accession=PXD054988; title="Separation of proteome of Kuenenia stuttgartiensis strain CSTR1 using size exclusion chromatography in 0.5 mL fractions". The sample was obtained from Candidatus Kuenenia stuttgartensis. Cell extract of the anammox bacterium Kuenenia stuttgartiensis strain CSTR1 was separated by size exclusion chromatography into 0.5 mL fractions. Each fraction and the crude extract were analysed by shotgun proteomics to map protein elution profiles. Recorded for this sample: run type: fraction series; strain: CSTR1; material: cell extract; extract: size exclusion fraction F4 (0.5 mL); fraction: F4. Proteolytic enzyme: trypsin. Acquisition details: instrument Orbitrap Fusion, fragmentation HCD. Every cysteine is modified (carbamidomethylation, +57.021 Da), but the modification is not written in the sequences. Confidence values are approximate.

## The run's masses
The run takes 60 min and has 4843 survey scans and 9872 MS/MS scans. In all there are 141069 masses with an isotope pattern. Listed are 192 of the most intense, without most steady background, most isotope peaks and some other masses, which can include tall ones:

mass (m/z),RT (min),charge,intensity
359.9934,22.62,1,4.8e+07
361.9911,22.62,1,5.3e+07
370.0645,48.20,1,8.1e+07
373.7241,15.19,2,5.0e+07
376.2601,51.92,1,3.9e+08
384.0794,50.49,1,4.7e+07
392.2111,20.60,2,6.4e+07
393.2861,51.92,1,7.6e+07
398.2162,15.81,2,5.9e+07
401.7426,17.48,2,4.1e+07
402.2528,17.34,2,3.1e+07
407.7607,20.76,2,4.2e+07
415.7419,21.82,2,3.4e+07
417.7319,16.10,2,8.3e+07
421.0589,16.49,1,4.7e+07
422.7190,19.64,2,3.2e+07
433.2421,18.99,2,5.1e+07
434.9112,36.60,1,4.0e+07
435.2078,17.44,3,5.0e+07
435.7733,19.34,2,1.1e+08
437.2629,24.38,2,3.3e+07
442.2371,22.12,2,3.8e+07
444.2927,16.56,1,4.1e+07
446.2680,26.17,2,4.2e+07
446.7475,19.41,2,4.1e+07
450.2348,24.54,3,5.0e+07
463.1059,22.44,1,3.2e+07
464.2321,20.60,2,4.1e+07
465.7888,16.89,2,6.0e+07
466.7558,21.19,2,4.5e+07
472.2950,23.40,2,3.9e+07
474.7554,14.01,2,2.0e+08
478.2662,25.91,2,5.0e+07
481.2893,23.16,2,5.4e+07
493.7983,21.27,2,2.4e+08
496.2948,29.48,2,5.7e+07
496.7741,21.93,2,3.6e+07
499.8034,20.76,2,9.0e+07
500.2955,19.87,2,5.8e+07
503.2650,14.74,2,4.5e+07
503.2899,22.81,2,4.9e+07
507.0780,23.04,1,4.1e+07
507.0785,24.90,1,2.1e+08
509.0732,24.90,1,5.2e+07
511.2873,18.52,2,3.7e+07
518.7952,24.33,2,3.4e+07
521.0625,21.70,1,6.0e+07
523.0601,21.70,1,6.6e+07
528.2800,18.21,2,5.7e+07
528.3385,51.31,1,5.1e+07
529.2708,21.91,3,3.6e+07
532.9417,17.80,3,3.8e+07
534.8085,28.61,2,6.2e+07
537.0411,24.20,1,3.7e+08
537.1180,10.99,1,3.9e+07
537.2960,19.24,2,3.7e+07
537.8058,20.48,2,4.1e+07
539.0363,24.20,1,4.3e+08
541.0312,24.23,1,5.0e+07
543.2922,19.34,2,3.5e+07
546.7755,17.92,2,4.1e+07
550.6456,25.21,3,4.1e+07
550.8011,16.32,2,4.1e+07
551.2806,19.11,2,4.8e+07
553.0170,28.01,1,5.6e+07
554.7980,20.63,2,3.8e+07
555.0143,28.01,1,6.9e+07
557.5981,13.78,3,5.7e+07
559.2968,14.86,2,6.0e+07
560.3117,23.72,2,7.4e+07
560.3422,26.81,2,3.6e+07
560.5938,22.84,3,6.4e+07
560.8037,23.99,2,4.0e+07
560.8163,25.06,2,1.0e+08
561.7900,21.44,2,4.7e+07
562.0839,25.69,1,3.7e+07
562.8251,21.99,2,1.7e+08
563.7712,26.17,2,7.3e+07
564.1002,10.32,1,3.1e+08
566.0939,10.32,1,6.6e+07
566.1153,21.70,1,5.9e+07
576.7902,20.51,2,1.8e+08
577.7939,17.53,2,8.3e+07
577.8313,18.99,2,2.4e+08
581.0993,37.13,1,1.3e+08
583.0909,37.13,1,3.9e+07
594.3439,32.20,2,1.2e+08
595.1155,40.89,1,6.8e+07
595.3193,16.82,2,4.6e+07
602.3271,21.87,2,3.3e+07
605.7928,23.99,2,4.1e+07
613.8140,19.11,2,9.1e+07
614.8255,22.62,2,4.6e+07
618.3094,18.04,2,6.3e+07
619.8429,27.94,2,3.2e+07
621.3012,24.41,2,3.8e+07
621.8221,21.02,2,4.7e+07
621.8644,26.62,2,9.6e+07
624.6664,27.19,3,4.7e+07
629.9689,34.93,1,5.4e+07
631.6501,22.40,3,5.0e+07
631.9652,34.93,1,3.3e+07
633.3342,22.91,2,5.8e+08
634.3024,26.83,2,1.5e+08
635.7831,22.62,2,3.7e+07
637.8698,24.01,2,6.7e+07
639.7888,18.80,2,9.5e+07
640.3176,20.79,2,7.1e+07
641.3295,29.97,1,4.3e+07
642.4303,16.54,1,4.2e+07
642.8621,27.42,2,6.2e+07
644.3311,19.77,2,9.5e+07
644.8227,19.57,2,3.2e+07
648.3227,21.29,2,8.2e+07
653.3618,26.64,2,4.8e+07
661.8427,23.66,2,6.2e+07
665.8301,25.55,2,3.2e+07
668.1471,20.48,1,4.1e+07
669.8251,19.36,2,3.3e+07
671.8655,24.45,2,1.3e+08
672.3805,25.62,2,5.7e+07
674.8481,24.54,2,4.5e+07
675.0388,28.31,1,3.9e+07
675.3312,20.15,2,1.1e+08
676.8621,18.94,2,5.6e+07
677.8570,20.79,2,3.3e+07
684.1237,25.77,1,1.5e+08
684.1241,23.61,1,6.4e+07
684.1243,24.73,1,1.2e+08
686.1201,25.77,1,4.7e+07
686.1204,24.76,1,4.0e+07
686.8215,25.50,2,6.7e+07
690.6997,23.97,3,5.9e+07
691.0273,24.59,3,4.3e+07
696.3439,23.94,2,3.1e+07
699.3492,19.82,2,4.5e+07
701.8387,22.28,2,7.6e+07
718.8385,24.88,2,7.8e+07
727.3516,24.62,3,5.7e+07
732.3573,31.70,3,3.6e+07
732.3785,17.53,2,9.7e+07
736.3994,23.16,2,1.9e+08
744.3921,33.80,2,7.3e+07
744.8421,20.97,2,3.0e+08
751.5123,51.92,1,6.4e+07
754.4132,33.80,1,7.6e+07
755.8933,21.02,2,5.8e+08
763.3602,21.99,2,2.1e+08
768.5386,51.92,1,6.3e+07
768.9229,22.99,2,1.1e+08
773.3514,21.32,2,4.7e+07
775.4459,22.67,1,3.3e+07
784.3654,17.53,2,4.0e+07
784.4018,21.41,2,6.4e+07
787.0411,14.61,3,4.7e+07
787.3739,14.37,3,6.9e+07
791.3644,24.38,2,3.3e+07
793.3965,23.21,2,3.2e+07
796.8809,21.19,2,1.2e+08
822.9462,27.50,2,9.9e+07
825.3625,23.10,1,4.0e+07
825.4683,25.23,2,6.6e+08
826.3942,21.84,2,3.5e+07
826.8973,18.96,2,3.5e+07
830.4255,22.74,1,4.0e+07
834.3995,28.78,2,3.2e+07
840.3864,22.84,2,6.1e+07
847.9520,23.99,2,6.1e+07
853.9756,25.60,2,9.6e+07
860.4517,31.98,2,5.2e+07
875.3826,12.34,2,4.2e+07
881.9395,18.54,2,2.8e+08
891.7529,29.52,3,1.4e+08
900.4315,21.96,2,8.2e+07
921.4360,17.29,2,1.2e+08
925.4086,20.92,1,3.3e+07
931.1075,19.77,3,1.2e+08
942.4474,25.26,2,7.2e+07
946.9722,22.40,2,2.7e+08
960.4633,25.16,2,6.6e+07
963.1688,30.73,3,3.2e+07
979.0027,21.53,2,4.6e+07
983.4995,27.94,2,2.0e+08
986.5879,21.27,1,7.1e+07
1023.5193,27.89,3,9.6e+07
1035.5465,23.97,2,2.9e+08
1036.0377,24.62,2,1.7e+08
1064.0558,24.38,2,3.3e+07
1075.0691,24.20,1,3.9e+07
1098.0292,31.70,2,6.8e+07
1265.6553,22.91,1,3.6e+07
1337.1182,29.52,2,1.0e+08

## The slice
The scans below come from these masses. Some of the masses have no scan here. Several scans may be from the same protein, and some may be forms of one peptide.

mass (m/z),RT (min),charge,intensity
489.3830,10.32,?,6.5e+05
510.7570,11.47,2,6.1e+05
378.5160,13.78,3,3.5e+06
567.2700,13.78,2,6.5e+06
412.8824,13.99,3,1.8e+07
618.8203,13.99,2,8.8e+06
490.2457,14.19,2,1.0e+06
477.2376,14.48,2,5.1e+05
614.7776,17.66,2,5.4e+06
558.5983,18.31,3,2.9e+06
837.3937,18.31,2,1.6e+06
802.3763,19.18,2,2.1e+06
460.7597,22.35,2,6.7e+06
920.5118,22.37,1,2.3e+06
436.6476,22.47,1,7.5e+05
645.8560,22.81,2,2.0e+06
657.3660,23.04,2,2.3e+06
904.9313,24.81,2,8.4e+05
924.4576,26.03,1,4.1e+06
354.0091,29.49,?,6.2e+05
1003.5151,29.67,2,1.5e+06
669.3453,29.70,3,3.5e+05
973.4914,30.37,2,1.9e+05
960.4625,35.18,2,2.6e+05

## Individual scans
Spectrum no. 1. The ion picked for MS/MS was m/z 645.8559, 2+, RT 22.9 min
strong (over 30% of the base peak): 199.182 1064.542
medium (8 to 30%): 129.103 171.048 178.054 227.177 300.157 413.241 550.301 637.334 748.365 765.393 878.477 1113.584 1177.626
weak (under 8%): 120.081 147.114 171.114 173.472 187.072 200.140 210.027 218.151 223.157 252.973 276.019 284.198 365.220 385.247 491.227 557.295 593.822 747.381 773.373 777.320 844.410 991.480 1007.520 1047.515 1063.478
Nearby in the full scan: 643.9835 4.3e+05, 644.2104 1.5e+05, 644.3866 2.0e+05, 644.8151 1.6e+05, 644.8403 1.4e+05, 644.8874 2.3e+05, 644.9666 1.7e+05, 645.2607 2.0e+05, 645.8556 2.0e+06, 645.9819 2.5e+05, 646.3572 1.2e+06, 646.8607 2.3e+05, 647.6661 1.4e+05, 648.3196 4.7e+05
Ions assigned: 147.114 = y1 +K, 218.151 = y2 +A, 365.220 = y3 +F, 550.301 = y5 +GQ, 637.334 = y6 +S, 765.393 = y7 +Q, 878.477 = y8 +I, 1007.520 = y9 +E, 1064.542 = y10 +G, 1177.626 = y11 +L, 227.177 = b2 +IL, 284.198 = b3 +G, 413.241 = b4 +E, 129.103 = y1-H2O, 200.140 = y2-H2O, 747.381 = y7-H2O, 748.365 = y7-NH3, 1047.515 = y10-NH3, 199.182 = a2, 385.247 = a4, 171.114 = int. LG, 187.072 = int. GE, 300.157 = int. LGE, 120.081 = Imm-F
Likeliest peptide: ILGEIQSGQFAK, 0.99

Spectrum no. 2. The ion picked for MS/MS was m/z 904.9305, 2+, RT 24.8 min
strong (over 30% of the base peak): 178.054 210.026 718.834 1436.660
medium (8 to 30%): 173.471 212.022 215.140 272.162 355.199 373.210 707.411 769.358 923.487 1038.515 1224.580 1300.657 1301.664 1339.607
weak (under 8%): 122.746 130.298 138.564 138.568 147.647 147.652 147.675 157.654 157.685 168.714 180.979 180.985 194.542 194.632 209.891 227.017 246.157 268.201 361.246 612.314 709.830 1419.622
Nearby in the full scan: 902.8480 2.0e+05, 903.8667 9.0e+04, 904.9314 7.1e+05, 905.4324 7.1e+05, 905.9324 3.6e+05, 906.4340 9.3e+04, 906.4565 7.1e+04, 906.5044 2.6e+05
Ions assigned: 361.246 = y3 +TLK, 707.411 = y6 +FAQ, 923.487 = y8 +TD, 1038.515 = y9 +D, 1224.580 = y11 +GE, 1339.607 = y12 +D, 1436.660 = y13 +P, 718.834 = y13++, 769.358 = y14++ +T, 272.162 = b3 +TGI, 373.210 = b4 +T, 1419.622 = y13-NH3, 709.830 = y13-H2O++, 355.199 = b4-H2O, 215.140 = int. IT
Likeliest peptide: TGITPDGEDTDFAQTLK, 0.99

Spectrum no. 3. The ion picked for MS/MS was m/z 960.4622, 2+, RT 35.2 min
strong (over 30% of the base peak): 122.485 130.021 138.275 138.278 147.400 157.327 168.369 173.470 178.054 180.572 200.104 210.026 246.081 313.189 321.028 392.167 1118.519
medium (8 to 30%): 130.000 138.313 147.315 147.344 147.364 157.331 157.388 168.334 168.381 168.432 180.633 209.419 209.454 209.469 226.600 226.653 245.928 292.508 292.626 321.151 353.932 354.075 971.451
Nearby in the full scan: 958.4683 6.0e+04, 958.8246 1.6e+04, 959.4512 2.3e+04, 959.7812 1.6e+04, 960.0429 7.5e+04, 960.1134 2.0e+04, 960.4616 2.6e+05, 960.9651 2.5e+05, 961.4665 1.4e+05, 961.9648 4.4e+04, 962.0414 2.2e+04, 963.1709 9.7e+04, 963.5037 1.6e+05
Ions assigned: 971.451 = y8, 1118.519 = y9 +F, 200.104 = b2 +AQ, 313.189 = b3 +L
Likeliest peptide: AQLLDNFFTENDAFFK, 0.90

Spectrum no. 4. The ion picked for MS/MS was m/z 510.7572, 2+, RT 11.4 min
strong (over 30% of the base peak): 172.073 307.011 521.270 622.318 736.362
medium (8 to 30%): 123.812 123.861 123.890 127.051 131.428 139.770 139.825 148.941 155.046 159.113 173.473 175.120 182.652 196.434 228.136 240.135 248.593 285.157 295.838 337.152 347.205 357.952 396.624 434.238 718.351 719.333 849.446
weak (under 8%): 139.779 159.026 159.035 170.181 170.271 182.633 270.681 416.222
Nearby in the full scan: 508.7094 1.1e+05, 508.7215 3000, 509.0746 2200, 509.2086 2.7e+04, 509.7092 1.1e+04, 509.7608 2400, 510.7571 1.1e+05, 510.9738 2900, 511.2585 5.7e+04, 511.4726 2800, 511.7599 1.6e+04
Ions assigned: nothing assigned
Likeliest peptide: no confident match

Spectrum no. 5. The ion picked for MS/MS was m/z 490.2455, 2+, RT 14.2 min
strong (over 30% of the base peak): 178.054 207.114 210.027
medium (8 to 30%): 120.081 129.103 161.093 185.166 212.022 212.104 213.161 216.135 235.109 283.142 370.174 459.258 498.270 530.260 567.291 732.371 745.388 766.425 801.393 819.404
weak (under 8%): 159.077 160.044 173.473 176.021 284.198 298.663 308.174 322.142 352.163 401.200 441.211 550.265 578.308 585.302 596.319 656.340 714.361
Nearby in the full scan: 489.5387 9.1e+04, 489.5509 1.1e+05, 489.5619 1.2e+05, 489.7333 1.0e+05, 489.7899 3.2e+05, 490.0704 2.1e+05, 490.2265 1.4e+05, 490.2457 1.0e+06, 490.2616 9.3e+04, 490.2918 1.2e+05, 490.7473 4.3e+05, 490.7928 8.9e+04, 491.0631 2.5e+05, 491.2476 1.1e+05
Ions assigned: 161.093 = y2 +AA, 530.260 = y6, 745.388 = y8 +SK, 235.109 = b2 +SF, 322.142 = b3 +S, 732.371 = b7, 819.404 = b8 +S, 714.361 = b7-H2O, 801.393 = b8-H2O, 401.200 = b8-H2O++, 207.114 = a2, 283.142 = int. PNA, 370.174 = int. PNAS, 441.211 = int. PNASA, 120.081 = Imm-F
Likeliest peptide: SFSKPNASAA, 0.99

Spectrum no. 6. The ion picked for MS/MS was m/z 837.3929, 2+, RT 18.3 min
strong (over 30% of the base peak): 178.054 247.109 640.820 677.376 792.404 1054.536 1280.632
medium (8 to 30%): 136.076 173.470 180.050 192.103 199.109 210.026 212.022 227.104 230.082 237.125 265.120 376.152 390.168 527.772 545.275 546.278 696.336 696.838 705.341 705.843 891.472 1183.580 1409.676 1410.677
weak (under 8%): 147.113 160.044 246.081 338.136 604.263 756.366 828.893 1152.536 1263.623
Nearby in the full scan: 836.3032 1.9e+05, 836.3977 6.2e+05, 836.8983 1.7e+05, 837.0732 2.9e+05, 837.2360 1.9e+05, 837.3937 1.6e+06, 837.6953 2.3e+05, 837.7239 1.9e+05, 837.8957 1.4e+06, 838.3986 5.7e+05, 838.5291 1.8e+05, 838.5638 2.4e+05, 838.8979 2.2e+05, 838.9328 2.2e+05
Ions assigned: 147.113 = y1 +K, 677.376 = y6, 792.404 = y7 +D, 891.472 = y8 +V, 1054.536 = y9 +Y, 527.772 = y9++, 1183.580 = y10 +E, 1280.632 = y11 +P, 640.820 = y11++, 1409.676 = y12 +E, 705.341 = y12++, 265.120 = b2 +YT, 696.336 = y12-H2O++, 247.109 = b2-H2O, 376.152 = b3-H2O, 237.125 = a2, 199.109 = int. EP-CO, 227.104 = int. EP, 390.168 = int. PEY, 604.263 = int. PEYVD, 136.076 = Imm-Y, 696.838 = y12-H2O++ M+1, 705.843 = y12++ M+1, 1410.677 = y12 M+1
Likeliest peptide: YTEPEYVDGRGPYK, 0.99

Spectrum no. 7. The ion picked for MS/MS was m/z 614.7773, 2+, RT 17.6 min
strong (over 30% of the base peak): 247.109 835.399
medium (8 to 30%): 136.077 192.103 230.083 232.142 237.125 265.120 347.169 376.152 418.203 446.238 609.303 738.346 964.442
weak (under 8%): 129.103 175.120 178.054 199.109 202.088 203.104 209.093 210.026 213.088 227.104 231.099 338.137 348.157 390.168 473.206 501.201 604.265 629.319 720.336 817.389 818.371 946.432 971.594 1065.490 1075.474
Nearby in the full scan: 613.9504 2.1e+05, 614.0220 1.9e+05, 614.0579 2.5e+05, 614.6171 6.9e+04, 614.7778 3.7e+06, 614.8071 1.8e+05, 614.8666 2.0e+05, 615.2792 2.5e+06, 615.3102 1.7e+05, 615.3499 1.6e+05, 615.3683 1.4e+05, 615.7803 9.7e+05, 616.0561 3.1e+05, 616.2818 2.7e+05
Against scan 6, this peptide measures about 445.23 Da lighter. Recurring here: scan 6's b2. Moved by the same mass: that scan's y6 to 232.142 (y2 here), y7 to 347.169 (y3 here), y8 to 446.238 (y4 here), y9 to 609.303 (y5 here), y10 to 738.346 (y6 here).
Ions assigned: 175.120 = y1 +R, 232.142 = y2 +G, 347.169 = y3 +D, 446.238 = y4 +V, 609.303 = y5 +Y, 738.346 = y6 +E, 835.399 = y7 +P, 418.203 = y7++, 964.442 = y8 +E, 1065.490 = y9 +T, 265.120 = b2 +YT, 720.336 = y6-H2O, 817.389 = y7-H2O, 818.371 = y7-NH3, 946.432 = y8-H2O, 247.109 = b2-H2O, 376.152 = b3-H2O, 473.206 = b4-H2O, 237.125 = a2, 199.109 = int. EP-CO, 203.104 = int. TE-CO, 209.093 = int. EP-H2O, 213.088 = int. TE-H2O, 227.104 = int. EP, 231.099 = int. TE, 390.168 = int. PEY, 604.265 = int. PEYVD, 136.077 = Imm-Y
Likeliest peptide: YTEPEYVDGR, 0.99

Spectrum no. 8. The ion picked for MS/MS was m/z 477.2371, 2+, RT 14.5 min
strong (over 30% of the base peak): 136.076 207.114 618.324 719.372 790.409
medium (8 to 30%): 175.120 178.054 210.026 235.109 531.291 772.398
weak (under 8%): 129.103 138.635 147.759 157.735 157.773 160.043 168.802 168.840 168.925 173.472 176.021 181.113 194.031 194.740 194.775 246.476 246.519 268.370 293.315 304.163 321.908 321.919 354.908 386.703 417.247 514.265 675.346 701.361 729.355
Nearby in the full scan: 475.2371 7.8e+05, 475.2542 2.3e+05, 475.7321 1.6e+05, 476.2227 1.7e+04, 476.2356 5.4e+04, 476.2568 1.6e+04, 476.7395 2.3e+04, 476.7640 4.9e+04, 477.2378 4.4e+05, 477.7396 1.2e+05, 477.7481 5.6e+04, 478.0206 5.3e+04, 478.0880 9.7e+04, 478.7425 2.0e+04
Ions assigned: 175.120 = y1 +R, 304.163 = y2 +E, 417.247 = y3 +L, 531.291 = y4 +N, 618.324 = y5 +S, 719.372 = y6 +T, 790.409 = y7 +A, 235.109 = b2 +YA, 514.265 = y4-NH3, 701.361 = y6-H2O, 772.398 = y7-H2O, 386.703 = y7-H2O++, 207.114 = a2, 136.076 = Imm-Y
Likeliest peptide: YATSNLER, 0.99

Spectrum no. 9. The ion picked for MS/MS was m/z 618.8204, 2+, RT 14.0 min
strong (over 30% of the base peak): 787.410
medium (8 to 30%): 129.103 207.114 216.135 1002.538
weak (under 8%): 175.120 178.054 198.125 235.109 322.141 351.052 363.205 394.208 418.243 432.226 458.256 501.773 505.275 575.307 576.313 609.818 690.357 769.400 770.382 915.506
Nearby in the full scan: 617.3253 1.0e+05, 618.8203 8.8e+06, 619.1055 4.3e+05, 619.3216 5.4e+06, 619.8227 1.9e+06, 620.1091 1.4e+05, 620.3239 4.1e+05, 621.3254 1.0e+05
Compared with scan 5, this peptide measures about 257.15 Da heavier. Shared peaks include that scan's b2 and b3. Moved by the same mass: that scan's y2 to 418.243 (y4 here), y6 to 787.410 (y8 here), y8 to 1002.538 (y10 here).
Ions assigned: 175.120 = y1 +R, 418.243 = y4 +AAT, 505.275 = y5 +S, 576.313 = y6 +A, 690.357 = y7 +N, 787.410 = y8 +P, 394.208 = y8++, 915.506 = y9 +K, 458.256 = y9++, 1002.538 = y10 +S, 501.773 = y10++, 575.307 = y11++ +F, 235.109 = b2 +SF, 322.141 = b3 +S, 769.400 = y8-H2O, 770.382 = y8-NH3, 432.226 = b4-H2O, 207.114 = a2, 609.818 = precursor-H2O++, 198.125 = int. SK-H2O, 216.135 = int. SK, 363.205 = int. FSK
Likeliest peptide: SFSKPNASAATR, 0.99

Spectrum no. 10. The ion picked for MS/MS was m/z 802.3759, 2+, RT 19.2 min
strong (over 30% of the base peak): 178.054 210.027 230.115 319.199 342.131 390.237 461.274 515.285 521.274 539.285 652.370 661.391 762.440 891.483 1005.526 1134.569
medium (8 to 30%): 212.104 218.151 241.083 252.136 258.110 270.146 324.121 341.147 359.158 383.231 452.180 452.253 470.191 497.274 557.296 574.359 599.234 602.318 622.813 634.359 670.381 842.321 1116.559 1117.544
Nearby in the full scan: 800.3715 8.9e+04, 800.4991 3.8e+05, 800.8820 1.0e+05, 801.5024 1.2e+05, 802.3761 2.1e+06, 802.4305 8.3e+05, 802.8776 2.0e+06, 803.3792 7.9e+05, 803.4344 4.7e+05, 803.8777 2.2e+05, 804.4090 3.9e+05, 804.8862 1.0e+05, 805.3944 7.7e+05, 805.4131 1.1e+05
Ions assigned: nothing assigned
Likeliest peptide: no peptide assigned

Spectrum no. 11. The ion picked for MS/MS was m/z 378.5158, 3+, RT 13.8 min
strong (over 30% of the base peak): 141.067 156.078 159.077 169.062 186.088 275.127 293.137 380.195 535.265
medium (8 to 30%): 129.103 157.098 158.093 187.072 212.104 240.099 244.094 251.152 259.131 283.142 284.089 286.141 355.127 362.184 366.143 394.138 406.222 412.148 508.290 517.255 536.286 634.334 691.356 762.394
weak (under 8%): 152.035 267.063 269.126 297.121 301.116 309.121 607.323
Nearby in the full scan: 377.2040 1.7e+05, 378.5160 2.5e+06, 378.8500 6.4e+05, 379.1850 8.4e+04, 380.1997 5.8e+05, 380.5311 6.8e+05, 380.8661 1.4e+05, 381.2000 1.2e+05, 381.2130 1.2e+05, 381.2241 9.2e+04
Ions assigned: 156.078 = y1 +H, 293.137 = y2 +H, 406.222 = y3 +I, 535.265 = y4 +E, 634.334 = y5 +V, 691.356 = y6 +G, 762.394 = y7 +A, 186.088 = b2 +AN, 275.127 = y2-H2O, 517.255 = y4-H2O, 259.131 = y4-H2O++, 169.062 = b2-NH3, 240.099 = b3-NH3, 355.127 = b4-NH3, 158.093 = a2, 129.103 = int. GV-CO, 157.098 = int. GV, 159.077 = int. AD-CO, 187.072 = int. AD, 244.094 = int. DAG, 251.152 = int. IH, 286.141 = int. GVE, 301.116 = int. NAD, 362.184 = int. EIH-H2O, 380.195 = int. EIH
Likeliest peptide: ANADAGVEIHH, 0.99

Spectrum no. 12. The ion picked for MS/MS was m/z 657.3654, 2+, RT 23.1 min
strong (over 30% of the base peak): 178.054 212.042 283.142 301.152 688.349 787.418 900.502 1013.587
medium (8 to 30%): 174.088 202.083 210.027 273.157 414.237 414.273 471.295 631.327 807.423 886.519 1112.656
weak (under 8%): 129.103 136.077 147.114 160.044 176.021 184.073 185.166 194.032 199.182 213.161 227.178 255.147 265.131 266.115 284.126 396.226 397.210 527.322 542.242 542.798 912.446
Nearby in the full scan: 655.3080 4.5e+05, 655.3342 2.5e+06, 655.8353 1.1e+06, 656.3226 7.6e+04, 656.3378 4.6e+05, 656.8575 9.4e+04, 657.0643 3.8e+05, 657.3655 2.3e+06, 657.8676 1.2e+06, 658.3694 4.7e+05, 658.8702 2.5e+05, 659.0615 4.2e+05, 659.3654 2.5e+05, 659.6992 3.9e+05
Ions assigned: 147.114 = y1 +K, 414.273 = y4 +PGL, 471.295 = y5 +G, 631.327 = y6 +C, 688.349 = y7 +G, 787.418 = y8 +V, 900.502 = y9 +I, 1013.587 = y10 +I, 1112.656 = y11 +V, 202.083 = b2 +NS, 301.152 = b3 +V, 414.237 = b4 +I, 527.322 = b5 +I, 129.103 = y1-H2O, 184.073 = b2-H2O, 283.142 = b3-H2O, 284.126 = b3-NH3, 396.226 = b4-H2O, 397.210 = b4-NH3, 174.088 = a2, 273.157 = a3, 185.166 = int. VI-CO, 199.182 = int. II-CO, 213.161 = int. VI, 227.178 = int. II
Likeliest peptide: NSVIIVGCGPGLK, 0.99

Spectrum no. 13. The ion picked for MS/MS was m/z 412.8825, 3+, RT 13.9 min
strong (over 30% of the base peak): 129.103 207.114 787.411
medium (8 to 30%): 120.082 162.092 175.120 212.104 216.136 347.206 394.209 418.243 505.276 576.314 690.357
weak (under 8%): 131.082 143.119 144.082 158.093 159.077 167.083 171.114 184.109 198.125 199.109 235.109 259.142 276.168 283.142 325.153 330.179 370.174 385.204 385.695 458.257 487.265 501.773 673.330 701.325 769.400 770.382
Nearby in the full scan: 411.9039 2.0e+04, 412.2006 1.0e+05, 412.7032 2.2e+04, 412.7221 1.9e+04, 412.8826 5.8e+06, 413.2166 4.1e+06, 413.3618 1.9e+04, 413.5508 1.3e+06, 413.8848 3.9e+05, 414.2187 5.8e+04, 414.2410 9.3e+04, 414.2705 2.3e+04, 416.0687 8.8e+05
Same neutral mass as scan 9, in a different charge state and at about the same time. The peaks in common include scan 9's y4, y5, y6, y7, y8, y8++, y9++ and y10++.
Ions assigned: 175.120 = y1 +R, 276.168 = y2 +T, 347.206 = y3 +A, 418.243 = y4 +A, 505.276 = y5 +S, 576.314 = y6 +A, 690.357 = y7 +N, 787.411 = y8 +P, 394.209 = y8++, 458.257 = y9++ +K, 501.773 = y10++ +S, 235.109 = b2 +SF, 158.093 = y1-NH3, 259.142 = y2-NH3, 330.179 = y3-NH3, 487.265 = y5-H2O, 673.330 = y7-NH3, 769.400 = y8-H2O, 770.382 = y8-NH3, 385.204 = y8-H2O++, 385.695 = y8-NH3++, 207.114 = a2, 131.082 = int. AS-CO, 159.077 = int. AS, 184.109 = int. PN-CO, 198.125 = int. SK-H2O, 212.104 = int. PN, 216.136 = int. SK, 283.142 = int. PNA, 370.174 = int. PNAS, 120.082 = Imm-F
Likeliest peptide: SFSKPNASAATR, 0.99

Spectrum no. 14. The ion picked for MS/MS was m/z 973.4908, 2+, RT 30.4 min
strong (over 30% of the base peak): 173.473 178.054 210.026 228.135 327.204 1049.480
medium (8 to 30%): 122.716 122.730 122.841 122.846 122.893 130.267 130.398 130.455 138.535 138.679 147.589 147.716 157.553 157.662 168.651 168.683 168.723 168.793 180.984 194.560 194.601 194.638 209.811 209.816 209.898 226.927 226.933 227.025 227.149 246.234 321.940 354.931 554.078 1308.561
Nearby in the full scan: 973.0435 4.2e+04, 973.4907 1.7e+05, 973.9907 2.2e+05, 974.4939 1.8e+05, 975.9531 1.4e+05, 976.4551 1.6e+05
Ions assigned: 1049.480 = y8, 1308.561 = y11 +SGD, 228.135 = b2 +QV, 327.204 = b3 +V
Likeliest peptide: QVVVLVSGDPCFFSYTK, 0.30

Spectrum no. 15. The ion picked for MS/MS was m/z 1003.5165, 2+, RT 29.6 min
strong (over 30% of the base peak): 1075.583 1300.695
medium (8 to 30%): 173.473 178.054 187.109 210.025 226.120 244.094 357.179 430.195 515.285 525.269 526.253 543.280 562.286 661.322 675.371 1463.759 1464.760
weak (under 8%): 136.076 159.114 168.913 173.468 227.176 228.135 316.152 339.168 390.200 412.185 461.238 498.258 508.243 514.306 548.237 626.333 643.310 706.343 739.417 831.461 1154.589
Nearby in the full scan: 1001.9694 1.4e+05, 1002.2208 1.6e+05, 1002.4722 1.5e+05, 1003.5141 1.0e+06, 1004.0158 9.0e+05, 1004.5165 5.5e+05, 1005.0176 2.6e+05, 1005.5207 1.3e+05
Ions assigned: 390.200 = y4, 461.238 = y5 +A, 562.286 = y6 +T, 675.371 = y7 +I, 831.461 = y9 +GV, 1075.583 = y11 +PF, 1300.695 = y13 +PQ, 1463.759 = y14 +Y, 187.109 = b2 +SV, 316.152 = b3 +E, 430.195 = b4 +N, 543.280 = b5 +L, 706.343 = b6 +Y, 412.185 = b4-H2O, 525.269 = b5-H2O, 526.253 = b5-NH3, 159.114 = a2, 515.285 = a5, 226.120 = int. PQ, 228.135 = int. NL, 244.094 = int. EN, 339.168 = int. ENL-H2O, 357.179 = int. ENL, 514.306 = int. PFGVI, 626.333 = int. PQPFGV, 136.076 = Imm-Y, 1464.760 = y14 M+1
Likeliest peptide: SVENLYPQPFGVITAGADK, 0.99

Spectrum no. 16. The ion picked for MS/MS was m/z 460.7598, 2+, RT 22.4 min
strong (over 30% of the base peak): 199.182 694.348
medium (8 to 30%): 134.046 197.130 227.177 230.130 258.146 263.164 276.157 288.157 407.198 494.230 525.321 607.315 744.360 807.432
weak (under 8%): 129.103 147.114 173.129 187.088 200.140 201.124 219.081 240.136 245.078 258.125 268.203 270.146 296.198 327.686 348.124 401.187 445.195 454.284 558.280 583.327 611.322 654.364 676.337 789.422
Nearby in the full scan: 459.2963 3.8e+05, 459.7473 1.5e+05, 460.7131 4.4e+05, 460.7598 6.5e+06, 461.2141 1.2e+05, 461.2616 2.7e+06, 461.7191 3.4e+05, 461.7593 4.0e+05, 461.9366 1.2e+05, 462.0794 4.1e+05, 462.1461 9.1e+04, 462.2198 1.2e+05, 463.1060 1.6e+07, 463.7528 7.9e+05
Ions assigned: 147.114 = y1 +K, 276.157 = y2 +E, 407.198 = y3 +M, 494.230 = y4 +S, 607.315 = y5 +L, 694.348 = y6 +S, 807.432 = y7 +L, 227.177 = b2 +LL, 129.103 = y1-H2O, 258.146 = y2-H2O, 676.337 = y6-H2O, 789.422 = y7-H2O, 296.198 = b3-H2O, 199.182 = a2, 173.129 = int. LS-CO, 201.124 = int. LS, 219.081 = int. SM, 270.146 = int. SLS-H2O, 288.157 = int. SLS, 348.124 = int. SME
Likeliest peptide: LLSLSMEK, 0.99

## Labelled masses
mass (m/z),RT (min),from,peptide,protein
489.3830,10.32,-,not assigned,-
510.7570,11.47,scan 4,not assigned,-
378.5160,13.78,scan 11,ANADAGVEIHH,hao
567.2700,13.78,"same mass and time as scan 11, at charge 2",ANADAGVEIHH,hao
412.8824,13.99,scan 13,SFSKPNASAATR,Glutamate synthase (NADPH) large chain (Q1Q3W5)
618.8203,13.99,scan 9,SFSKPNASAATR,Glutamate synthase (NADPH) large chain (Q1Q3W5)
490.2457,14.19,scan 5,SFSKPNASAA,Glutamate synthase (NADPH) large chain (Q1Q3W5)
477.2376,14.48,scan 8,YATSNLER,hao
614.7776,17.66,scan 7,YTEPEYVDGR,hao
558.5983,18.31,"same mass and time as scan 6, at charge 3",YTEPEYVDGRGPYK,hao
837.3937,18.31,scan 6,YTEPEYVDGRGPYK,hao
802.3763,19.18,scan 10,not assigned,-
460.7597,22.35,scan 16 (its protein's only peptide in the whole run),LLSLSMEK,Uncharacterized protein (A0A2C9CJQ5) (rests on one peptide)
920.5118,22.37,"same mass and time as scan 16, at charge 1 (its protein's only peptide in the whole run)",LLSLSMEK,Uncharacterized protein (A0A2C9CJQ5) (rests on one peptide)
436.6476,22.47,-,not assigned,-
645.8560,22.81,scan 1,ILGEIQSGQFAK,ilvC
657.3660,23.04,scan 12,NSVIIVGCGPGLK,cbiE
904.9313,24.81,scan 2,TGITPDGEDTDFAQTLK,Threonine dehydrogenase-related Zn-dependent dehydrogenase (Q1PXS8)
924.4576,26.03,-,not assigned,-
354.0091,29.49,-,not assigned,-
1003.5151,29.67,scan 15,SVENLYPQPFGVITAGADK,Glutamate synthase (NADPH) large chain (Q1Q3W5)
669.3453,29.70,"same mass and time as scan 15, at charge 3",SVENLYPQPFGVITAGADK,Glutamate synthase (NADPH) large chain (Q1Q3W5)
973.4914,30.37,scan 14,QVVVLVSGDPCFFSYTK (only a guess),"cbiE, if the peptide is right"
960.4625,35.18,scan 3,AQLLDNFFTENDAFFK,Threonine dehydrogenase-related Zn-dependent dehydrogenase (Q1PXS8)

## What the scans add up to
- Scans 2 and 3: 2 peptides of Threonine dehydrogenase-related Zn-dependent dehydrogenase (KsCSTR_04010, Q1PXS8, Kuenenia stuttgartiensis). These scans cover residues 107-122 and 149-165 of its 766 residues.
- Scans 5, 9, 13 and 15: 3 peptides of Glutamate synthase (NADPH) large chain (KsCSTR_24380, Q1Q3W5, Kuenenia stuttgartiensis). These scans cover residues 2-13 and 49-67 of its 579 residues.
- Scans 6, 7, 8 and 11: 4 peptides of Hydroxylamine oxidoreductase (hao, Q1PX48, Kuenenia stuttgartiensis). These scans cover residues 70-83, 417-424 and 526-536 of its 536 residues.